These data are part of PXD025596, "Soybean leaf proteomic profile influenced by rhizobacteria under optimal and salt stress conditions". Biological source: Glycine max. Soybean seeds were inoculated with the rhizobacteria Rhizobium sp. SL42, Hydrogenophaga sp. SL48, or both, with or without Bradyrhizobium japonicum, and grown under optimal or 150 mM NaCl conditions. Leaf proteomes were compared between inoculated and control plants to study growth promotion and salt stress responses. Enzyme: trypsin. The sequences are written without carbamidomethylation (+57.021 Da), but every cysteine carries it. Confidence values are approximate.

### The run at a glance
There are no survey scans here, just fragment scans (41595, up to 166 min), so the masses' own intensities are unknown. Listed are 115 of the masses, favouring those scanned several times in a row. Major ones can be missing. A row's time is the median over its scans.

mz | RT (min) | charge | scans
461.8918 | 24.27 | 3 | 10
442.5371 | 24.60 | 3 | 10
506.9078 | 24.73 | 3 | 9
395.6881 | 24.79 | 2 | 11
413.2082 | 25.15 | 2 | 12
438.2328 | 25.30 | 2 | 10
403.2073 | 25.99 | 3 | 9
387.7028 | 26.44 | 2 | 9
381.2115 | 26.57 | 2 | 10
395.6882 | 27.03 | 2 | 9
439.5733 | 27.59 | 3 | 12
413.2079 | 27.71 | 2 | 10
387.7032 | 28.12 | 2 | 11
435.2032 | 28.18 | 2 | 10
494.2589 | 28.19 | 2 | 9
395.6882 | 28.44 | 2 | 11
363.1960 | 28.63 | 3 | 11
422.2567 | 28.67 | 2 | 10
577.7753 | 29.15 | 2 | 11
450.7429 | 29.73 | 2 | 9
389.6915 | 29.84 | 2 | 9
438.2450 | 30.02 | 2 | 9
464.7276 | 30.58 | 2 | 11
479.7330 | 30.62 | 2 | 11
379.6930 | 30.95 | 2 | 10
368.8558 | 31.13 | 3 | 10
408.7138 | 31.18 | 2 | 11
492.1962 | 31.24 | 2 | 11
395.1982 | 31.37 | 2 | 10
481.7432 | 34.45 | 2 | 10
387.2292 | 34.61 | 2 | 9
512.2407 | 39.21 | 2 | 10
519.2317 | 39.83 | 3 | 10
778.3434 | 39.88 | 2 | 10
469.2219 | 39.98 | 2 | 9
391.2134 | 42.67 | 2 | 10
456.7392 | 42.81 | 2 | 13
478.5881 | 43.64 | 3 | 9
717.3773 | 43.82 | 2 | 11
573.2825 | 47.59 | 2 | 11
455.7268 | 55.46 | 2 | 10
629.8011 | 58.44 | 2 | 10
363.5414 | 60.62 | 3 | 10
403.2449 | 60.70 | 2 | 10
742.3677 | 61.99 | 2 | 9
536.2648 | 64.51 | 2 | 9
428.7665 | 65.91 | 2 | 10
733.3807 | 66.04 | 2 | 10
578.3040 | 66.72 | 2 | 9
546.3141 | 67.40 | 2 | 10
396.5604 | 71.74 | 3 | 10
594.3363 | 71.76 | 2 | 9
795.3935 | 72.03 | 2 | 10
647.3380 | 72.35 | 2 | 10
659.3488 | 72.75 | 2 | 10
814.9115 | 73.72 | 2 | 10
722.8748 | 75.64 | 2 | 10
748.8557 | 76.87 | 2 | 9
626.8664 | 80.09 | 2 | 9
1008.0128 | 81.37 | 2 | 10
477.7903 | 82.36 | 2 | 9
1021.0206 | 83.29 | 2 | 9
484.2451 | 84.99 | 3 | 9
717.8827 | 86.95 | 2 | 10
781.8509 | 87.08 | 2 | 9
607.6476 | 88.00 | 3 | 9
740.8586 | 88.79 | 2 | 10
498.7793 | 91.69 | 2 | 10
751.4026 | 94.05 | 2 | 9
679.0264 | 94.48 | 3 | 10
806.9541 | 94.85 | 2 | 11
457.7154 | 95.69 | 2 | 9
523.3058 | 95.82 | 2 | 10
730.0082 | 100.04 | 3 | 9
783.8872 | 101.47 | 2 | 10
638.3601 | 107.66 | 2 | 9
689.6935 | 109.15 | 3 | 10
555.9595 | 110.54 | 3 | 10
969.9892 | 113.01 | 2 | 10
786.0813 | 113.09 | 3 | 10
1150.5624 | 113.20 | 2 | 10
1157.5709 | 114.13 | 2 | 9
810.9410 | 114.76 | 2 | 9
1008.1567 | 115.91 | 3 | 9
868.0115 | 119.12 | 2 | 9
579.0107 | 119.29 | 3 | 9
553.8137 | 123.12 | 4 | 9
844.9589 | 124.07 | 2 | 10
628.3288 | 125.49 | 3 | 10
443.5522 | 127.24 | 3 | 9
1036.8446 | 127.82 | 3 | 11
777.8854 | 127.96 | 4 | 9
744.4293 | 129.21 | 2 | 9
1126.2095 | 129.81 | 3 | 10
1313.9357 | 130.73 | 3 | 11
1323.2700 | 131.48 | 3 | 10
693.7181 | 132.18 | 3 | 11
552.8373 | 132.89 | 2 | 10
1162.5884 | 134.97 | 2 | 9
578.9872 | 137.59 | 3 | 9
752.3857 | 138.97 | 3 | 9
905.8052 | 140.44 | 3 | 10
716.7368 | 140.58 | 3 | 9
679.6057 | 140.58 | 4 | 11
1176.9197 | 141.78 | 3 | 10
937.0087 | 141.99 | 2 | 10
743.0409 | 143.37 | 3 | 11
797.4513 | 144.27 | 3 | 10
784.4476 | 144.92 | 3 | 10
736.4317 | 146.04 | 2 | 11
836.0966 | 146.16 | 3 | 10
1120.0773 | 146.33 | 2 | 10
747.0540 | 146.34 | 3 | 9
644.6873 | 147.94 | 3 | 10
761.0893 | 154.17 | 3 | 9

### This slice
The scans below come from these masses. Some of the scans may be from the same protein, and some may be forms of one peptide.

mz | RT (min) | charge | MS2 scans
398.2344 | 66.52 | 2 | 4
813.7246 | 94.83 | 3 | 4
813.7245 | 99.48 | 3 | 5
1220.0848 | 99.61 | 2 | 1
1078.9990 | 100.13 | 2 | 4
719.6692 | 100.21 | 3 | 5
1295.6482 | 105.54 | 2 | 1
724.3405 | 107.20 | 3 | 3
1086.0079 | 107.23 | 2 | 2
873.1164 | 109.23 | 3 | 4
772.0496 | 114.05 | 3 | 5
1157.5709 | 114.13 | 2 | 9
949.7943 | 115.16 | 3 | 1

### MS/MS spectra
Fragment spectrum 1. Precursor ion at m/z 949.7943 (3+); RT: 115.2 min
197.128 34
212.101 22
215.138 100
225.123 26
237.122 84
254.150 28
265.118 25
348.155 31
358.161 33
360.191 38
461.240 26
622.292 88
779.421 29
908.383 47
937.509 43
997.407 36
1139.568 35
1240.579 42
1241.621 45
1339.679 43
Ranked matches:
- LTYTLDEIEGPFEVTSDGTVKFEEK | 60%
- none of these | 40%
Protein: a variant or close relative of 33 kDa subunit of oxygen evolving system of photosystem II (LOC100792252, I1MNK0), if the peptide is right
Annotation:
b2 215.138
internal-TY-CO 237.122
y8 937.509
y12 1339.679
b3-H2O 360.191
y10 1139.568
b2-H2O 197.128
internal-LDE 358.161
y6 779.421
b4-H2O 461.240
internal-TY 265.118

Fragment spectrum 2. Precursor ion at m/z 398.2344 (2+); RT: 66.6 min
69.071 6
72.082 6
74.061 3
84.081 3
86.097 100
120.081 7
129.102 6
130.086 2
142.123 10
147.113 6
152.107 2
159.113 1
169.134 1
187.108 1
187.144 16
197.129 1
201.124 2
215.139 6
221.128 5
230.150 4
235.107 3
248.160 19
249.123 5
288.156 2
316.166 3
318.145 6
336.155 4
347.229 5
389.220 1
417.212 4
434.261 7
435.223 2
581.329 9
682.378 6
Ranked matches:
- ITFSVTK | 99%
Protein: a variant or close relative of 33 kDa subunit of oxygen evolving system of photosystem II (LOC100792252, I1MNK0)
Annotation:
imm L/I 86.097
y2 248.160
a2 187.144
y5 581.329
y4 434.261
imm F 120.081
internal-TFS-H2O 318.145
y6 682.378
imm V 72.082
y1-H2O 129.102
y1 147.113
b2 215.139
internal-TF-CO 221.128
y3 347.229
internal-TF 249.123
internal-TFS 336.155
y2-H2O 230.150
imm T 74.061
imm K-NH3 84.081
internal-FS 235.107
y1-NH3 130.086
internal-SVT 288.156
internal-VT 201.124
internal-TFSV 435.223
internal-SV 187.108
b2-H2O 197.129
internal-SV-CO 159.113

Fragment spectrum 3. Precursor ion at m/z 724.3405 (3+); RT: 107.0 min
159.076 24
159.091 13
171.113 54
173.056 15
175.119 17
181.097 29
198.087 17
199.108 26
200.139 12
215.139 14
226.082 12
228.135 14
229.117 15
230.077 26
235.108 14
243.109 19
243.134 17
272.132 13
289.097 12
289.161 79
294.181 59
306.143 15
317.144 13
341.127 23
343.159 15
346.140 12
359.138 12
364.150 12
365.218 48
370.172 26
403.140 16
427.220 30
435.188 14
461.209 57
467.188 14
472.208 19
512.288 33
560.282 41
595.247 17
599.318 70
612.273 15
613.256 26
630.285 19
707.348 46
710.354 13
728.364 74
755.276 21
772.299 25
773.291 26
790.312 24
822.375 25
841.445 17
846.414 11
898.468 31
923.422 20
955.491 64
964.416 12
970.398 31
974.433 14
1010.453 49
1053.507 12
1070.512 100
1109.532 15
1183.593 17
Ranked matches:
- GTGTANQCPTIDGGLESFAFK | 99%
Protein: a variant or close relative of 33 kDa subunit of oxygen evolving system of photosystem II (LOC100792252, I1MNK0)
Annotation:
y10 1070.512
y6 728.364
y5 599.318
y9 955.491
y2 294.181
y3 365.218
y4 512.288
y8 898.468
b10-H2O 970.398
internal-PTID 427.220
internal-PT-H2O 181.097
internal-PT 199.108
internal-DGG 230.077
b8-NH3 773.291
b7-NH3 613.256
b5-H2O 370.172
b8-H2O 772.299
b8 790.312
b2 159.076
internal-CPT-H2O 341.127
internal-NQ 243.109
b7 630.285
y11 1183.593
y7 841.445
internal-LE 243.134
b3-H2O 198.087
internal-NQC 403.140
internal-SFA 306.143
internal-ID 229.117
b7-H2O 612.273
internal-IDGG 343.159
internal-DG 173.056
internal-TI 215.139
internal-SF 235.108
internal-GGL 228.135
internal-ESFA 435.188
b4 317.144
y6-H2O 710.354
internal-ESF-H2O 346.140
internal-ESF 364.150
internal-CPT 359.138
internal-QC 289.097
Likely also present: GILGYTEDDVVSTDFVGDNR (3+), giving b2 171.113, y1 175.119, y2 289.161, y4 461.209, y5 560.282, y6 707.348, y7 822.375, y8 923.422, y9 1010.453

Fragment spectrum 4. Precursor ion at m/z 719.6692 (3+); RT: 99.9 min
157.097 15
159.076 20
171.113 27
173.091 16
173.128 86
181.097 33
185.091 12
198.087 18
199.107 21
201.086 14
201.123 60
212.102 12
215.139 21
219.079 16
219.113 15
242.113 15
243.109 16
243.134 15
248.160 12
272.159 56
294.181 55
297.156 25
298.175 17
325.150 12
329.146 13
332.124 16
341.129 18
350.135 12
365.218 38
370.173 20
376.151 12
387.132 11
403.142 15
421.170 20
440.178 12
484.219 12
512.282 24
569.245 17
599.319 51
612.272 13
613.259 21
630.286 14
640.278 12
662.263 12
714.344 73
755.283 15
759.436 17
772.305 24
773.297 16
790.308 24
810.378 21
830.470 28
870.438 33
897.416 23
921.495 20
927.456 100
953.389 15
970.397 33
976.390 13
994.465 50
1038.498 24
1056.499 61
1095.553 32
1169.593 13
Ranked matches:
- GTGTANQCPTIEGGVDSFAFK | 99%
Protein: a variant or close relative of 33 kDa subunit of oxygen evolving system of photosystem II (LOC100792252, I1MNK0)
Annotation:
y9 927.456
y6 714.344
y10 1056.499
y2 294.181
y5 599.319
y3 365.218
y8 870.438
b10-H2O 970.397
internal-PT-H2O 181.097
internal-PT-CO 171.113
b8-H2O 772.305
y4 512.282
b8 790.308
y10-H2O 1038.498
internal-TI 215.139
b7-NH3 613.259
internal-PT 199.107
b5-H2O 370.173
internal-DSFA 421.170
b2 159.076
b3-H2O 198.087
internal-TA 173.091
internal-NQ 243.109
b8-NH3 773.297
internal-DSF-H2O 332.124
internal-GV 157.097
internal-NQC 403.142
internal-IE 243.134
internal-FA 219.113
b7 630.286
b7-H2O 612.272
internal-GGVD 329.146
y11 1169.593
internal-DSF 350.135
b6-H2O 484.219

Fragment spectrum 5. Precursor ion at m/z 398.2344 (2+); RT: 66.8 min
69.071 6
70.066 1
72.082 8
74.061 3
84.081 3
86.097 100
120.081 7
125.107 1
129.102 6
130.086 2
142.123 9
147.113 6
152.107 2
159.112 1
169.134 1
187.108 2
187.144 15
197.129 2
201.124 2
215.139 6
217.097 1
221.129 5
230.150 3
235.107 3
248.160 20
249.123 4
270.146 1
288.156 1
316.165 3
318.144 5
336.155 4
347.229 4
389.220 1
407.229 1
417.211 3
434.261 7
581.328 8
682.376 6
The same precursor as scan 2 and at about the same time. The peaks in common include that scan's b2, y1, y2, y3, y4, y5 and y6.
Ranked matches:
- ITFSVTK | 99%
Protein: a variant or close relative of 33 kDa subunit of oxygen evolving system of photosystem II (LOC100792252, I1MNK0)
Annotation:
imm L/I 86.097
y2 248.160
a2 187.144
y5 581.328
imm V 72.082
y4 434.261
imm F 120.081
y6 682.376
y1-H2O 129.102
y1 147.113
b2 215.139
internal-TFS-H2O 318.144
internal-TF-CO 221.129
y3 347.229
internal-TFS 336.155
internal-TF 249.123
imm T 74.061
y2-H2O 230.150
imm K-NH3 84.081
internal-FS 235.107
b2-H2O 197.129
y1-NH3 130.086
internal-VT 201.124
internal-SV 187.108
internal-SVT 288.156
internal-FS-H2O 217.097
internal-SV-CO 159.112
internal-SVT-H2O 270.146

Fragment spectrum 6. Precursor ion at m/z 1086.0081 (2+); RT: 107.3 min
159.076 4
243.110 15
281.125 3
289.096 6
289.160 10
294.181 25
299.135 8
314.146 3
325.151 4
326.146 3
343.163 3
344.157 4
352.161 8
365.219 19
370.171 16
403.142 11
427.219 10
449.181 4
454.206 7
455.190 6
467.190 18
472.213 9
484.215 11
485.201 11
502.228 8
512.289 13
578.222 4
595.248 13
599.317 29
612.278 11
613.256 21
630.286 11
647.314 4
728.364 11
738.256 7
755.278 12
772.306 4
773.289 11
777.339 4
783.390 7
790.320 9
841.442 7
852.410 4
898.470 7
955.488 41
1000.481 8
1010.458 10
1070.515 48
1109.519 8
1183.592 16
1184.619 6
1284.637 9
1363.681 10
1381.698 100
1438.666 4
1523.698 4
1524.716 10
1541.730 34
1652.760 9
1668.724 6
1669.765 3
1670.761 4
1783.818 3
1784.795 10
The same neutral mass as scan 3, at another charge and at about the same time. The peaks in common include that scan's y4, y5, y6, y7, y8, y9, y10 and y11.
Ranked matches:
- GTGTANQCPTIDGGLESFAFK | 99%
Protein: a variant or close relative of 33 kDa subunit of oxygen evolving system of photosystem II (LOC100792252, I1MNK0)
Annotation:
y13 1381.698
y10 1070.515
y9 955.488
y14 1541.730
y5 599.317
y2 294.181
b7-NH3 613.256
y3 365.219
y11 1183.592
b5-H2O 370.171
internal-NQ 243.110
y4 512.289
b6-NH3 485.201
y6 728.364
b6-H2O 484.215
internal-NQC 403.142
b8-NH3 773.289
b7 630.286
b7-H2O 612.278
y13-H2O 1363.681
y14-NH3 1524.716
internal-PTID 427.219
y12 1284.637
y15-NH3 1652.760
b8 790.320
b6 502.228
b4-H2O 299.135
y7 841.442
y8 898.470
internal-QC 289.096
b2 159.076
b8-H2O 772.306
internal-GTAN 344.157
y15 M+1 1670.761
y14-H2O 1523.698
internal-IDGG 343.163
internal-ANQ 314.146
y16 1783.818
y15 1669.765

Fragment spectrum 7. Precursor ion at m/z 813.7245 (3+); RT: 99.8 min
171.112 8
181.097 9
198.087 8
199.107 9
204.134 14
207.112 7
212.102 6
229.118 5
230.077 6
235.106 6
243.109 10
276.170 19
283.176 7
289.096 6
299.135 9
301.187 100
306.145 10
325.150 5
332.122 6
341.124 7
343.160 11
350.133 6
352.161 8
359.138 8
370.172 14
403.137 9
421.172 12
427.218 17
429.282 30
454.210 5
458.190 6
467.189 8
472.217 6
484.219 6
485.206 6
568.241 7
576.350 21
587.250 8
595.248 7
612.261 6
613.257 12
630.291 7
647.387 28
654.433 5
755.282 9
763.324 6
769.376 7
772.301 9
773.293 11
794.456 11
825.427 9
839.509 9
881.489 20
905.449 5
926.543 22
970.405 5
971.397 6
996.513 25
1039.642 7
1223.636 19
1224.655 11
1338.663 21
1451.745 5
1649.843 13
Ranked matches:
- GTGTANQCPTIDGGLDSFAFKPGK | 98%
Protein: 33 kDa subunit of oxygen evolving system of photosystem II (LOC100792252, I1MNK0)
Annotation:
y3 301.187
y4 429.282
y6 647.387
y9 996.513
y13 1338.663
y5 576.350
y8 881.489
internal-FK 276.170
y12 1223.636
internal-PTID 427.218
y2 204.134
b5-H2O 370.172
y16 1649.843
b7-NH3 613.257
internal-DSFA 421.172
b8-NH3 773.293
y7 794.456
internal-IDGG 343.160
internal-SFA 306.145
internal-NQ 243.109
internal-NQC 403.137
b8-H2O 772.301
internal-PT 199.107
y16++ 825.427
b4-H2O 299.135
internal-PT-H2O 181.097
b3-H2O 198.087
internal-GL 171.112
internal-CPT 359.138
y3-H2O 283.176
b7 630.291
internal-SF-CO 207.112
internal-DSF-H2O 332.122
internal-DGG 230.077
internal-QC 289.096
b10-NH3 971.397
internal-DSF 350.133
b6-H2O 484.219
internal-SF 235.106
b10-H2O 970.405
internal-ID 229.118
y14 1451.745
y17++ 905.449

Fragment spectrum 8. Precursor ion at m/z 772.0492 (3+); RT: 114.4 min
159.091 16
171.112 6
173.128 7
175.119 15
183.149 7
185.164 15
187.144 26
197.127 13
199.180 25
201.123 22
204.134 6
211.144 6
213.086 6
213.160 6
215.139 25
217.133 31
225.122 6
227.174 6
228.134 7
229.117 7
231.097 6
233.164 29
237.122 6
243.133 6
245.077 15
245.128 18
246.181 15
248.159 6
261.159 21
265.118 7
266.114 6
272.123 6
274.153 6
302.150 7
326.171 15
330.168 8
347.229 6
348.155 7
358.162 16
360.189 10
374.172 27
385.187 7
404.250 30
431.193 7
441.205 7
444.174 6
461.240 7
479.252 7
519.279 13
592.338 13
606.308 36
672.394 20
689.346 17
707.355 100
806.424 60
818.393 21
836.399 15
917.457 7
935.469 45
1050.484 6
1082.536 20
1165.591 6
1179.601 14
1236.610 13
Ranked matches:
- LTYTLDEIEGPFEVTSDGTVK | 99%
Protein: a variant or close relative of 33 kDa subunit of oxygen evolving system of photosystem II (LOC100792252, I1MNK0)
Annotation:
b6 707.355
y8 806.424
y9 935.469
y6 606.308
internal-PF-CO 217.133
y4 404.250
internal-PFE 374.172
a2 187.144
b2 215.139
internal-VT 201.123
b7-H2O 818.393
y10 1082.536
internal-PF 245.128
b6-H2O 689.346
internal-LDE 358.162
internal-DE 245.077
y2 246.181
b7 836.399
y11 1179.601
b2-H2O 197.127
y5 519.279
y12 1236.610
b5 592.338
b3-H2O 360.189
internal-TLD 330.168
internal-LD 229.117
internal-GPF 302.150
b4-H2O 461.240
internal-TY 265.118
internal-EGPF 431.193
internal-VT-CO 173.128
y9-H2O 917.457
b4 479.252
internal-TY-CO 237.122
internal-EI-H2O 225.122
internal-EI 243.133
y3 347.229

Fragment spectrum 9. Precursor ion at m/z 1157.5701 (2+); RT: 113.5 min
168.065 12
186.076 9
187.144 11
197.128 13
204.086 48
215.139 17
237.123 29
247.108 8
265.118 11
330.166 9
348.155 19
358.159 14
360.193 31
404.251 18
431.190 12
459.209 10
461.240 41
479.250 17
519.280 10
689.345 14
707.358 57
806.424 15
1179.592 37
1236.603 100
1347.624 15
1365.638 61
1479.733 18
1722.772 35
Same neutral mass as scan 8, in a different charge state. Recurring here: that scan's b2, b4, b6, y4, y5, y8, y11 and y12.
Ranked matches:
- LTYTLDEIEGPFEVTSDGTVK | 90%
Protein: a variant or close relative of 33 kDa subunit of oxygen evolving system of photosystem II (LOC100792252, I1MNK0)
Annotation:
y12 1236.603
y13 1365.638
b6 707.358
b4-H2O 461.240
y11 1179.592
b3-H2O 360.193
internal-TY-CO 237.123
y4 404.251
b4 479.250
b2 215.139
y13-H2O 1347.624
y8 806.424
internal-LDE 358.159
b6-H2O 689.345
b2-H2O 197.128
internal-EGPF 431.190
internal-TY 265.118
a2 187.144
internal-TLDE 459.209
y5 519.280
internal-TLD 330.166
internal-TY-H2O 247.108

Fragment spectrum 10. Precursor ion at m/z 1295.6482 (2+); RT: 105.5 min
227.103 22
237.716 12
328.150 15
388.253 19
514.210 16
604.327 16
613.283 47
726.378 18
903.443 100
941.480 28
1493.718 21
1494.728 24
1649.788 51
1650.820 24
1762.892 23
Ranked matches:
- SKPETGEVIGVFESVQPSDTDLGAK | 90%
Protein: a variant or close relative of 33 kDa subunit of oxygen evolving system of photosystem II (LOC100792252, I1MNK0)
Annotation:
y9 903.443
y16 1649.788
internal-PETGEV 613.283
b9 941.480
y14 M+1 1494.728
y17 1762.892
internal-PE 227.103
y14 1493.718
y4 388.253
internal-PETGE 514.210
y6 604.327
internal-PET 328.150

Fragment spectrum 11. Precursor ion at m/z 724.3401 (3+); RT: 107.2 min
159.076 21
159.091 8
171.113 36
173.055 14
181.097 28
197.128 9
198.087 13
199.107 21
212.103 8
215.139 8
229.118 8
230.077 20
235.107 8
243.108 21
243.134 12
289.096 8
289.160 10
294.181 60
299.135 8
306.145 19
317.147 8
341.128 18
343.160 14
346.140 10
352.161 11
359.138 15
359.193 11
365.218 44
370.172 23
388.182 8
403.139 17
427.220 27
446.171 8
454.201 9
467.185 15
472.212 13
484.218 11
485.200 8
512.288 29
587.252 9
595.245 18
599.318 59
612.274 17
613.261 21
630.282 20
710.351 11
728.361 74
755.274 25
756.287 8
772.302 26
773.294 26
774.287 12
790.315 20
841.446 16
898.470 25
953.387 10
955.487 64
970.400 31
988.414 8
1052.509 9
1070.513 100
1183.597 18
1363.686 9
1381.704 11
Same precursor as scan 3 and at about the same time. The peaks in common include that scan's y4, y5, y6, y7, y8, y9, y10 and y11.
Ranked matches:
- GTGTANQCPTIDGGLESFAFK | 99%
Protein: a variant or close relative of 33 kDa subunit of oxygen evolving system of photosystem II (LOC100792252, I1MNK0)
Annotation:
y10 1070.513
y6 728.361
y9 955.487
y2 294.181
y5 599.318
y3 365.218
internal-GL 171.113
b10-H2O 970.400
y4 512.288
internal-PT-H2O 181.097
internal-PTID 427.220
b8-NH3 773.294
b8-H2O 772.302
y8 898.470
b5-H2O 370.172
internal-NQ 243.108
internal-PT 199.107
b2 159.076
b7-NH3 613.261
internal-DGG 230.077
b7 630.282
b8 790.315
internal-SFA 306.145
internal-CPT-H2O 341.128
y11 1183.597
b7-H2O 612.274
internal-NQC 403.139
y7 841.446
internal-CPT 359.138
internal-DG 173.055
internal-IDGG 343.160
b3-H2O 198.087
internal-LE 243.134
y6-H2O 710.351
b6-H2O 484.218
y13 1381.704
y10-H2O 1052.509
y13-H2O 1363.686
internal-TI-H2O 197.128
b5 388.182
internal-TI 215.139
b10 988.414
b4 317.147
internal-ID 229.118
b6-NH3 485.200
b4-H2O 299.135
internal-QC 289.096
internal-SF 235.107

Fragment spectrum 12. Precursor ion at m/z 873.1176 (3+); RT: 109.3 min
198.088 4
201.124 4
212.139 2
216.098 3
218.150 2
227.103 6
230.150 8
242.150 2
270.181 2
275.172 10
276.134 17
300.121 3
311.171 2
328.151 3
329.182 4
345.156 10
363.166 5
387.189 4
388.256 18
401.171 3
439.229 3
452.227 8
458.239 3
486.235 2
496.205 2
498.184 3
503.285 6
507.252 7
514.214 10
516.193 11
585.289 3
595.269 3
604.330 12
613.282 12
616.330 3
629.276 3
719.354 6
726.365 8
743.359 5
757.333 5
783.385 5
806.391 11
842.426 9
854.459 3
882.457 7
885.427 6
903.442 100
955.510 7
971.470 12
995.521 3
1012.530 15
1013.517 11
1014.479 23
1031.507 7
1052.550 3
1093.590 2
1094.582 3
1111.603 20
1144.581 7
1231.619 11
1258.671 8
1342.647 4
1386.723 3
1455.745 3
Ranked matches:
- TKPETGEVIGVFQSLQPSDTDLGAK | 99%
Protein: a variant or close relative of 33 kDa subunit of oxygen evolving system of photosystem II (LOC100792252, I1MNK0)
Annotation:
y9 903.442
y10-NH3 1014.479
b11 1111.603
y4 388.256
internal-FQ 276.134
b10 1012.530
y6 604.330
internal-PETGEV 613.282
y8 806.391
y12 1231.619
internal-PSDTD 516.193
internal-FQS-H2O 345.156
internal-PETGE 514.214
y3 275.172
b8 842.426
b2 230.150
y9++ 452.227
b12 1258.671
y11 1144.581
y10-H2O++ 507.252
y10 1031.507
b9 955.510
y9-H2O 885.427
y7 719.354
y5 503.285
internal-PE 227.103
b7 743.359
internal-FQS 363.166
y2-NH3 201.124
internal-QS-H2O 198.088
internal-TGEV 387.189
internal-QSL 329.182
y13-NH3 1342.647
internal-PSDTDL 629.276
internal-PSD 300.121
internal-PET 328.151
internal-QS 216.098
b13 1386.723
b14-H2O 1455.745
b11-NH3 1094.582
b2-H2O 212.139
y2 218.150
internal-VIG 270.181
b11-H2O 1093.590
internal-LQ 242.150
internal-QSL-H2O 311.171

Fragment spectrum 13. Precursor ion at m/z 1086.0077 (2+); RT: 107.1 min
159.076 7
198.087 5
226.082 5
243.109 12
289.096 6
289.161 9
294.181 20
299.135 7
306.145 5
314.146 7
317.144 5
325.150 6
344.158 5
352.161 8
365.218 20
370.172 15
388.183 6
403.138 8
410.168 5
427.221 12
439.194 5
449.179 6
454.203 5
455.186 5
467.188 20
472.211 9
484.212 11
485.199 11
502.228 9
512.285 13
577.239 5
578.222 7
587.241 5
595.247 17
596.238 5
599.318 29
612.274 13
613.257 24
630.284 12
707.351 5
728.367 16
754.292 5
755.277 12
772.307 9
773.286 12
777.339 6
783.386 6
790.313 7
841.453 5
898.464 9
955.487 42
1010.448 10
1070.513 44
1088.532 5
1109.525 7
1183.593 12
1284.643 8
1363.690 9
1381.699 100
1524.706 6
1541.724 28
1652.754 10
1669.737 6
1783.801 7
Same precursor as scan 6 and at about the same time. Recurring here: scan 6's y7, y8, y9, y10, y11, y12, y13 and y14.
Ranked matches:
- GTGTANQCPTIDGGLESFAFK | 99%
Protein: a variant or close relative of 33 kDa subunit of oxygen evolving system of photosystem II (LOC100792252, I1MNK0)
Annotation:
y13 1381.699
y10 1070.513
y9 955.487
y5 599.318
y14 1541.724
b7-NH3 613.257
y2 294.181
y3 365.218
y6 728.367
b5-H2O 370.172
y4 512.285
b7-H2O 612.274
internal-PTID 427.221
internal-NQ 243.109
b7 630.284
b8-NH3 773.286
y11 1183.593
b6-NH3 485.199
b6-H2O 484.212
y15-NH3 1652.754
y13-H2O 1363.690
b6 502.228
b8-H2O 772.307
y8 898.464
y12 1284.643
internal-NQC 403.138
b4-H2O 299.135
b8 790.313
b2 159.076
internal-ANQ 314.146
b5 388.183
internal-QC 289.096
y14-NH3 1524.706
internal-GTAN 344.158
b4 317.144
b3-H2O 198.087
y7 841.453
internal-SFA 306.145

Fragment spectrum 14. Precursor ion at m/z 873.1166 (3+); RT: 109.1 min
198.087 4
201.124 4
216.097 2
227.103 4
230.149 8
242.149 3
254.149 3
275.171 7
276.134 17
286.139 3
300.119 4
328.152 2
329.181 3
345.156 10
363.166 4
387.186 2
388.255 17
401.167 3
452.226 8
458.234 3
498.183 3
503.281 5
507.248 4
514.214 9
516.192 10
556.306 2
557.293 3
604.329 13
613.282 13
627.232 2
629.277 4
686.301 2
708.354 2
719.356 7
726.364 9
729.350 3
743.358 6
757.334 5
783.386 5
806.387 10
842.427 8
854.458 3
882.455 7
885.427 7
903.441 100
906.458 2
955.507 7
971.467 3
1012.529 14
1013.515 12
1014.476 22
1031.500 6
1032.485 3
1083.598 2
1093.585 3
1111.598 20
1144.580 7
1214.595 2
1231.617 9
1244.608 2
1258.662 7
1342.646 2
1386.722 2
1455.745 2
The same precursor as scan 12 and at about the same time. Shared peaks include that scan's y6, y7, y8, y9, y9++, y10, y11 and y12.
Ranked matches:
- TKPETGEVIGVFQSLQPSDTDLGAK | 99%
Protein: a variant or close relative of 33 kDa subunit of oxygen evolving system of photosystem II (LOC100792252, I1MNK0)
Annotation:
y9 903.441
y10-NH3 1014.476
b11 1111.598
y4 388.255
internal-FQ 276.134
b10 1012.529
internal-PETGEV 613.282
y6 604.329
y8 806.387
internal-FQS-H2O 345.156
internal-PSDTD 516.192
internal-PETGE 514.214
y12 1231.617
b2 230.149
y9++ 452.226
b8 842.427
y11 1144.580
y3 275.171
b12 1258.662
y9-H2O 885.427
y7 719.356
b9 955.507
y10 1031.500
b7 743.358
y5 503.281
internal-FQS 363.166
y10-H2O++ 507.248
internal-PE 227.103
internal-PSDTDL 629.277
internal-QS-H2O 198.087
internal-PSD 300.119
y2-NH3 201.124
internal-QSL 329.181
internal-PSDT 401.167
b5 557.293
internal-GEV 286.139
b11-H2O 1093.585
internal-LQ 242.149
y12-NH3 1214.595
internal-TGEV 387.186
a11 1083.598
b13 1386.722
y13-NH3 1342.646
internal-PET 328.152
internal-QS 216.097
b11++ 556.306
b14-H2O 1455.745

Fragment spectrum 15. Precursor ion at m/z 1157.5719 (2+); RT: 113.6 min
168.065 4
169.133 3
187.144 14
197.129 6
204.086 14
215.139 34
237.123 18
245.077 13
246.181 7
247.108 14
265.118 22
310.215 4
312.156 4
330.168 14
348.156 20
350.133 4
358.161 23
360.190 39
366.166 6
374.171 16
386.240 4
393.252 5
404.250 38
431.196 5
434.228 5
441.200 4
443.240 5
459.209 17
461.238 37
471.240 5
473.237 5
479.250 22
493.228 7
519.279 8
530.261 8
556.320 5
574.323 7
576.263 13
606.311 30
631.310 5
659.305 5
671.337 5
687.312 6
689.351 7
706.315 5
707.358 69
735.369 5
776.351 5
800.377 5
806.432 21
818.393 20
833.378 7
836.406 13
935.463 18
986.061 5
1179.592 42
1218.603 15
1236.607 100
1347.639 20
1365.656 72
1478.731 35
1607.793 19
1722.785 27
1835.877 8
The same neutral mass as scan 8, in a different charge state. Recurring here: that scan's y2, y4, y5, y6, y8, y9, y11 and y12.
Ranked matches:
- LTYTLDEIEGPFEVTSDGTVK | 99%
Protein: a variant or close relative of 33 kDa subunit of oxygen evolving system of photosystem II (LOC100792252, I1MNK0)
Annotation:
y12 1236.607
y13 1365.656
b6 707.358
y11 1179.592
b3-H2O 360.190
y4 404.250
b4-H2O 461.238
y14 1478.731
b2 215.139
y6 606.311
y16 1722.785
internal-LDE 358.161
internal-TY 265.118
b4 479.250
y8 806.432
internal-TYT-H2O 348.156
b7-H2O 818.393
y13-H2O 1347.639
b14 1607.793
internal-TY-CO 237.123
y9 935.463
internal-TLDE 459.209
internal-PFE 374.171
y12-H2O 1218.603
internal-TLD 330.168
a2 187.144
internal-TY-H2O 247.108
internal-DE 245.077
b7 836.406
y5 519.279
y17 1835.877
y2 246.181
internal-YTLD 493.228
b5-H2O 574.323
b6-H2O 689.351
b2-H2O 197.129
internal-TYT 366.166
internal-PFEV 473.237
y4-H2O 386.240
internal-TLD-H2O 312.156

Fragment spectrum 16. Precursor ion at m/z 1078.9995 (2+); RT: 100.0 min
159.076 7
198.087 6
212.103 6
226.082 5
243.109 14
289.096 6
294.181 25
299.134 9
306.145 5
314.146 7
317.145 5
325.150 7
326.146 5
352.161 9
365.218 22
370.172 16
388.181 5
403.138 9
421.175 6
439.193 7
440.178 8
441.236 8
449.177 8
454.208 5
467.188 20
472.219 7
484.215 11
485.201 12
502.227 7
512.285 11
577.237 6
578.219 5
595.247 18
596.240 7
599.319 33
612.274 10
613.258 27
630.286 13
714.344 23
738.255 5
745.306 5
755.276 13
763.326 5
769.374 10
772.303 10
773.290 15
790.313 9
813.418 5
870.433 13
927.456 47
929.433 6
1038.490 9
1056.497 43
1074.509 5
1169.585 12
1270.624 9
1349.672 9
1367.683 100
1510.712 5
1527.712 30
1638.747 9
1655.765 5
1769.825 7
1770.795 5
Same neutral mass as scan 4, at another charge and at about the same time. The peaks in common include that scan's y3, y4, y5, y6, y8, y9, y10 and y11.
Ranked matches:
- GTGTANQCPTIEGGVDSFAFK | 99%
Protein: a variant or close relative of 33 kDa subunit of oxygen evolving system of photosystem II (LOC100792252, I1MNK0)
Annotation:
y13 1367.683
y9 927.456
y10 1056.497
y5 599.319
y14 1527.712
b7-NH3 613.258
y2 294.181
y6 714.344
y3 365.218
b5-H2O 370.172
b8-NH3 773.290
internal-NQ 243.109
b7 630.286
y8 870.433
y11 1169.585
b6-NH3 485.201
y4 512.285
b6-H2O 484.215
b7-H2O 612.274
b8-H2O 772.303
internal-NQC 403.138
y10-H2O 1038.490
b8 790.313
y13-H2O 1349.672
y12 1270.624
y15-NH3 1638.747
b4-H2O 299.134
internal-PTIE 441.236
y16 1769.825
b6 502.227
internal-CPTI 472.219
b2 159.076
internal-ANQ 314.146
internal-QC 289.096
b3-H2O 198.087
b4 317.145
internal-SFA 306.145
y15 1655.765
y7 813.418
b5 388.181

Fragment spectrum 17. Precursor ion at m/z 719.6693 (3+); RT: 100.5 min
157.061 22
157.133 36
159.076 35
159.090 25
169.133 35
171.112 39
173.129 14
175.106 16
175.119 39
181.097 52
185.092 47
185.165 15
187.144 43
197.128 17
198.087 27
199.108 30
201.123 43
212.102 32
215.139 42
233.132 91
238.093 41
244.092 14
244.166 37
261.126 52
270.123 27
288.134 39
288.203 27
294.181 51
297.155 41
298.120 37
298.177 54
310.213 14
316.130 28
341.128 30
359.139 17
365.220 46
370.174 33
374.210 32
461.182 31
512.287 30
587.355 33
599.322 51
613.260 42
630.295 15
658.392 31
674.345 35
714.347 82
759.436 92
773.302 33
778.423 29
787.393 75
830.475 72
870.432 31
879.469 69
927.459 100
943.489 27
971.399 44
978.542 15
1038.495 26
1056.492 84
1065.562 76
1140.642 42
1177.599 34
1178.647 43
The same precursor as scan 4. The peaks in common include scan 4's y2, y3, y4, y5, y6, y8, y9 and y10.
Ranked matches:
- GTGTANQCPTIEGGVDSFAFK | 99%
Protein: a variant or close relative of 33 kDa subunit of oxygen evolving system of photosystem II (LOC100792252, I1MNK0)
Annotation:
y9 927.459
y10 1056.492
y6 714.347
y5 599.322
y2 294.181
y3 365.220
b10-NH3 971.399
b7-NH3 613.260
b2 159.076
b5-H2O 370.174
b8-NH3 773.302
y8 870.432
y4 512.287
internal-CPT-H2O 341.128
b3-H2O 198.087
y10-H2O 1038.495
internal-CPT 359.139
b7 630.295
internal-EGG 244.092

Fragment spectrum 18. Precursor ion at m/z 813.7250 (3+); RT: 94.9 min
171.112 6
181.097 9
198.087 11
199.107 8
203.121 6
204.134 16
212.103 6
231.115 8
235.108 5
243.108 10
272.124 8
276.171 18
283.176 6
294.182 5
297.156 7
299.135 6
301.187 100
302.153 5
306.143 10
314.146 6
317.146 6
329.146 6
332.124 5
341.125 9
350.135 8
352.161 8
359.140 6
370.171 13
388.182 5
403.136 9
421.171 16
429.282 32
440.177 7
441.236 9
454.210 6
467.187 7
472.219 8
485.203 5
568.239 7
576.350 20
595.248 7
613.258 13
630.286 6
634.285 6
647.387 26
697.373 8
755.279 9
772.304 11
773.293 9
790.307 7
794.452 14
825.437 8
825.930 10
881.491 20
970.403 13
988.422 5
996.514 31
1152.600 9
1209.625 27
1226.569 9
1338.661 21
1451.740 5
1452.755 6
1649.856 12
Relative to scan 17, this peptide measures about 282.17 Da heavier. Recurring here: scan 17's b7. Moved by the same mass: scan 17's y2 to 576.350 (y5 here), y3 to 647.387 (y6 here), y4 to 794.452 (y7 here), y5 to 881.491 (y8 here), y6 to 996.514 (y9 here).
Ranked matches:
- GTGTANQCPTIEGGVDSFAFKPGK | 99%
Protein: a variant or close relative of 33 kDa subunit of oxygen evolving system of photosystem II (LOC100792252, I1MNK0)
Annotation:
y3 301.187
y4 429.282
y9 996.514
y12 1209.625
y6 647.387
y13 1338.661
y5 576.350
y8 881.491
internal-FK 276.171
internal-DSFA 421.171
y2 204.134
y7 794.452
b5-H2O 370.171
b10-H2O 970.403
b7-NH3 613.258
y16 1649.856
b8-H2O 772.304
b3-H2O 198.087
internal-NQ 243.108
internal-SFA 306.143
b8-NH3 773.293
internal-NQC 403.136
internal-PTIE 441.236
internal-PT-H2O 181.097
internal-CPT-H2O 341.125
y11 1152.600
internal-GVD 272.124
y16++ 825.437
internal-DSF 350.135
internal-PT 199.107
internal-CPTI 472.219
b8 790.307
b4-H2O 299.135
y14 M+1 1452.755
internal-CPT 359.140
b4 317.146
internal-ANQ 314.146
b7 630.286
y3-H2O 283.176
internal-PT-CO 171.112
internal-GGVD 329.146
internal-DSF-H2O 332.124
b5 388.182
internal-SF 235.108
b6-NH3 485.203
y14 1451.740
b10 988.422

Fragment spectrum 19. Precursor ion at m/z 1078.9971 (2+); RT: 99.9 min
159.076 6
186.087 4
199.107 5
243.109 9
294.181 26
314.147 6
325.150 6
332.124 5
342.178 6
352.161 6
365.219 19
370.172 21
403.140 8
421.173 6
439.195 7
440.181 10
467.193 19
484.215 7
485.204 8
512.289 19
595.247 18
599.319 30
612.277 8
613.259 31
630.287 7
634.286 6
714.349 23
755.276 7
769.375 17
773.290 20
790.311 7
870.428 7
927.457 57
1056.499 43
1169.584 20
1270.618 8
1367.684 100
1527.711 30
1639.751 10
The same precursor as scan 16 and at about the same time. The peaks in common include scan 16's y6, y8, y9, y10, y11, y12, y13 and y14.
Ranked matches:
- GTGTANQCPTIEGGVDSFAFK | 99%
Protein: a variant or close relative of 33 kDa subunit of oxygen evolving system of photosystem II (LOC100792252, I1MNK0)
Annotation:
y13 1367.684
y9 927.457
y10 1056.499
b7-NH3 613.259
y14 1527.711
y5 599.319
y2 294.181
y6 714.349
b5-H2O 370.172
b8-NH3 773.290
y11 1169.584
y3 365.219
y4 512.289
internal-NQ 243.109
b6-NH3 485.204
b7-H2O 612.277
y12 1270.618
internal-NQC 403.140
b7 630.287
b6-H2O 484.215
y8 870.428
b8 790.311
internal-ANQ 314.147
internal-DSFA 421.173
b2 159.076
internal-PT 199.107
internal-AN 186.087

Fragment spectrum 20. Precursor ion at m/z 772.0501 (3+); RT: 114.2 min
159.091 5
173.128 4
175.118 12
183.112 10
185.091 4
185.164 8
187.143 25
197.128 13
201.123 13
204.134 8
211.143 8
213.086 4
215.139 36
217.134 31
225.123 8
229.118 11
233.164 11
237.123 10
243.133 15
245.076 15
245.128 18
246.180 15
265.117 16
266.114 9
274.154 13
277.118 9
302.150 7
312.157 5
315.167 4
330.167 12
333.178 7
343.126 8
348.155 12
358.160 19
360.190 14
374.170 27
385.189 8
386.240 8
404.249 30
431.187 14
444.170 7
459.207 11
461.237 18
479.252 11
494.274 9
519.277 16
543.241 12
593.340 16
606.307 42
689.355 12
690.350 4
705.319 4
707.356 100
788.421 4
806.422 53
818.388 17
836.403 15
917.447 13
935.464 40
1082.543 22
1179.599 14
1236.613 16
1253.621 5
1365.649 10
Same neutral mass as scan 15, at another charge. The peaks in common include that scan's y4, y5, y6, y8, y9, y11, y12 and y13.
Ranked matches:
- LTYTLDEIEGPFEVTSDGTVK | 99%
Protein: a variant or close relative of 33 kDa subunit of oxygen evolving system of photosystem II (LOC100792252, I1MNK0)
Annotation:
b6 707.356
y8 806.422
y6 606.307
y9 935.464
b2 215.139
internal-PF-CO 217.134
y4 404.249
internal-PFE 374.170
a2 187.143
y10 1082.543
internal-LDE 358.160
internal-PF 245.128
b4-H2O 461.237
b7-H2O 818.388
y12 1236.613
y5 519.277
internal-TY 265.117
internal-DE 245.076
y2 246.180
b7 836.403
internal-EI 243.133
b3-H2O 360.190
y11 1179.599
y9-H2O 917.447
b2-H2O 197.128
internal-VT 201.123
b6-H2O 689.355
internal-TLD 330.167
internal-TLDE 459.207
internal-LD 229.118
b4 479.252
y13 1365.649
internal-VT-H2O 183.112
internal-TY-CO 237.123
internal-FE 277.118
y4-H2O 386.240
internal-EI-H2O 225.123
internal-GPF 302.150
internal-TLD-H2O 312.157
internal-VT-CO 173.128
y8-H2O 788.421

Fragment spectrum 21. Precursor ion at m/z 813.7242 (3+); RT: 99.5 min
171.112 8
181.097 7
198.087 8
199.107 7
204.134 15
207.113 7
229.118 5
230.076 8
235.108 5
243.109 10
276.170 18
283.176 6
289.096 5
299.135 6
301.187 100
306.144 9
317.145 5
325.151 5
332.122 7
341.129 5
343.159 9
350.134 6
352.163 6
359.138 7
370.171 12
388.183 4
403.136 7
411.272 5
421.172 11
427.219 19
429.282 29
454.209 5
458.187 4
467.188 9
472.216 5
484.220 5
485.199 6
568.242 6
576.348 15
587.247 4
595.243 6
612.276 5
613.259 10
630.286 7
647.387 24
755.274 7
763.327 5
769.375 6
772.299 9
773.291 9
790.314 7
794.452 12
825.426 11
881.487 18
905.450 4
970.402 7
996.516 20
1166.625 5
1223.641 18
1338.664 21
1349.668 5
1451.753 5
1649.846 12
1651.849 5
The same precursor as scan 7 and at about the same time. Shared peaks include scan 7's y8, y9, y12, y13, y14, y16, y16++ and y17++.
Ranked matches:
- GTGTANQCPTIDGGLDSFAFKPGK | 99%
Protein: 33 kDa subunit of oxygen evolving system of photosystem II (LOC100792252, I1MNK0)
Annotation:
y3 301.187
y4 429.282
y6 647.387
y13 1338.664
y9 996.516
internal-PTID 427.219
internal-FK 276.170
y12 1223.641
y8 881.487
y2 204.134
y5 576.348
b5-H2O 370.171
y16 1649.846
y7 794.452
internal-DSFA 421.172
y16++ 825.426
internal-NQ 243.109
b7-NH3 613.259
b8-H2O 772.299
b8-NH3 773.291
internal-SFA 306.144
internal-IDGG 343.159
internal-GL 171.112
b3-H2O 198.087
internal-DGG 230.076
internal-NQC 403.136
internal-PT 199.107
internal-SF-CO 207.113
internal-CPT 359.138
internal-PT-H2O 181.097
internal-DSF-H2O 332.122
b10-H2O 970.402
b7 630.286
b8 790.314
internal-DSF 350.134
y3-H2O 283.176
b6-NH3 485.199
b4-H2O 299.135
internal-CPT-H2O 341.129
b7-H2O 612.276
internal-QC 289.096
y14 1451.753
b4 317.145
internal-SF 235.108
internal-ID 229.118
b6-H2O 484.220
y4-H2O 411.272
y11 1166.625
y17++ 905.450
b5 388.183

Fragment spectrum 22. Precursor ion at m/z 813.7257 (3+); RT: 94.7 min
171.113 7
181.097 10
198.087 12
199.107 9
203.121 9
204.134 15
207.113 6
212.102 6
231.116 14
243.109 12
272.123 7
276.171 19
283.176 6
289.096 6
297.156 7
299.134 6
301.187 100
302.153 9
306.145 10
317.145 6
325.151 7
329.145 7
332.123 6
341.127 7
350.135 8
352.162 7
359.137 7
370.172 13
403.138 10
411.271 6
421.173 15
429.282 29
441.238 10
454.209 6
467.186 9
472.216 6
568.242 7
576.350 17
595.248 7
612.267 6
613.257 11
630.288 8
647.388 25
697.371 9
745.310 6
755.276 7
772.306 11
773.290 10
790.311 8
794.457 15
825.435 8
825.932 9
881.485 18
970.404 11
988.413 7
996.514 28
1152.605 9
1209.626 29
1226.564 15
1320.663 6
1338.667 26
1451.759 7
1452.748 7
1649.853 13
The same precursor as scan 18 and at about the same time. The peaks in common include scan 18's y8, y9, y11, y12, y13, y14, y16 and y16++.
Ranked matches:
- GTGTANQCPTIEGGVDSFAFKPGK | 99%
Protein: a variant or close relative of 33 kDa subunit of oxygen evolving system of photosystem II (LOC100792252, I1MNK0)
Annotation:
y3 301.187
y4 429.282
y12 1209.626
y9 996.514
y13 1338.667
y6 647.388
internal-FK 276.171
y8 881.485
y5 576.350
y2 204.134
internal-DSFA 421.173
y7 794.457
b5-H2O 370.172
y16 1649.853
internal-NQ 243.109
b3-H2O 198.087
b10-H2O 970.404
b7-NH3 613.257
b8-H2O 772.306
internal-SFA 306.145
b8-NH3 773.290
internal-NQC 403.138
internal-PTIE 441.238
internal-PT-H2O 181.097
internal-PT 199.107
y16++ M+1 825.932
y11 1152.605
b8 790.311
y16++ 825.435
internal-DSF 350.135
b7 630.288
internal-CPT-H2O 341.127
internal-PT-CO 171.113
internal-GVD 272.123
internal-CPT 359.137
internal-GGVD 329.145
b10 988.413
y14 1451.759
y3-H2O 283.176
y13-H2O 1320.663
internal-DSF-H2O 332.123
b4 317.145
b7-H2O 612.267
y4-H2O 411.271
b4-H2O 299.134
internal-QC 289.096

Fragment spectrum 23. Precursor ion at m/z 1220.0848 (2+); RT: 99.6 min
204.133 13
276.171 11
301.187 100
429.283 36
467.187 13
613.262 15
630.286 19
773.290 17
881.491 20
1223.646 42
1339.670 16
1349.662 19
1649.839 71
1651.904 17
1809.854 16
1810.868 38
Same neutral mass as scan 7, in a different charge state and at about the same time. Shared peaks include that scan's b7, y2, y3, y4, y8 and y12.
Ranked matches:
- GTGTANQCPTIDGGLDSFAFKPGK | 90%
Protein: 33 kDa subunit of oxygen evolving system of photosystem II (LOC100792252, I1MNK0)
Annotation:
y3 301.187
y12 1223.646
y4 429.283
y8 881.491
b7 630.286
b8-NH3 773.290
b7-NH3 613.262
y2 204.133
internal-FK 276.171

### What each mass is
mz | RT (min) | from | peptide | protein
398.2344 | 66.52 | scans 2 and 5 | ITFSVTK | a variant or close relative of 33 kDa subunit of oxygen evolving system of photosystem II (I1MNK0)
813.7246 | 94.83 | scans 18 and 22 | GTGTANQCPTIEGGVDSFAFKPGK | a variant or close relative of 33 kDa subunit of oxygen evolving system of photosystem II (I1MNK0)
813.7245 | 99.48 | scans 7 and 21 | GTGTANQCPTIDGGLDSFAFKPGK | 33 kDa subunit of oxygen evolving system of photosystem II (I1MNK0)
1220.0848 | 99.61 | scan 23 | GTGTANQCPTIDGGLDSFAFKPGK | 33 kDa subunit of oxygen evolving system of photosystem II (I1MNK0)
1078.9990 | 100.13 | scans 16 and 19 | GTGTANQCPTIEGGVDSFAFK | a variant or close relative of 33 kDa subunit of oxygen evolving system of photosystem II (I1MNK0)
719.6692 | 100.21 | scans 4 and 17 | GTGTANQCPTIEGGVDSFAFK | a variant or close relative of 33 kDa subunit of oxygen evolving system of photosystem II (I1MNK0)
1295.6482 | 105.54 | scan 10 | SKPETGEVIGVFESVQPSDTDLGAK | a variant or close relative of 33 kDa subunit of oxygen evolving system of photosystem II (I1MNK0)
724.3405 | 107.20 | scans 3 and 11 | GTGTANQCPTIDGGLESFAFK | a variant or close relative of 33 kDa subunit of oxygen evolving system of photosystem II (I1MNK0)
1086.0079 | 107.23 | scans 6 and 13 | GTGTANQCPTIDGGLESFAFK | a variant or close relative of 33 kDa subunit of oxygen evolving system of photosystem II (I1MNK0)
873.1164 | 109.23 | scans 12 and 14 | TKPETGEVIGVFQSLQPSDTDLGAK | a variant or close relative of 33 kDa subunit of oxygen evolving system of photosystem II (I1MNK0)
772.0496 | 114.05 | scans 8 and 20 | LTYTLDEIEGPFEVTSDGTVK | a variant or close relative of 33 kDa subunit of oxygen evolving system of photosystem II (I1MNK0)
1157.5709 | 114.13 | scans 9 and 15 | LTYTLDEIEGPFEVTSDGTVK | a variant or close relative of 33 kDa subunit of oxygen evolving system of photosystem II (I1MNK0)
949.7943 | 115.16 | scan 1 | LTYTLDEIEGPFEVTSDGTVKFEEK (uncertain) | a variant or close relative of 33 kDa subunit of oxygen evolving system of photosystem II (I1MNK0), if the peptide is right

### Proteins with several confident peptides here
- Scans 2, 3, 4, 5, 6, 7, 8, 9, 10, 11, 12, 13, 14, 15, 16, 17, 18, 19, 20, 21, 22 and 23: 8 peptides of 33 kDa subunit of oxygen evolving system of photosystem II (LOC100792252, I1MNK0) or of its close relatives. Scan 1 may belong here too.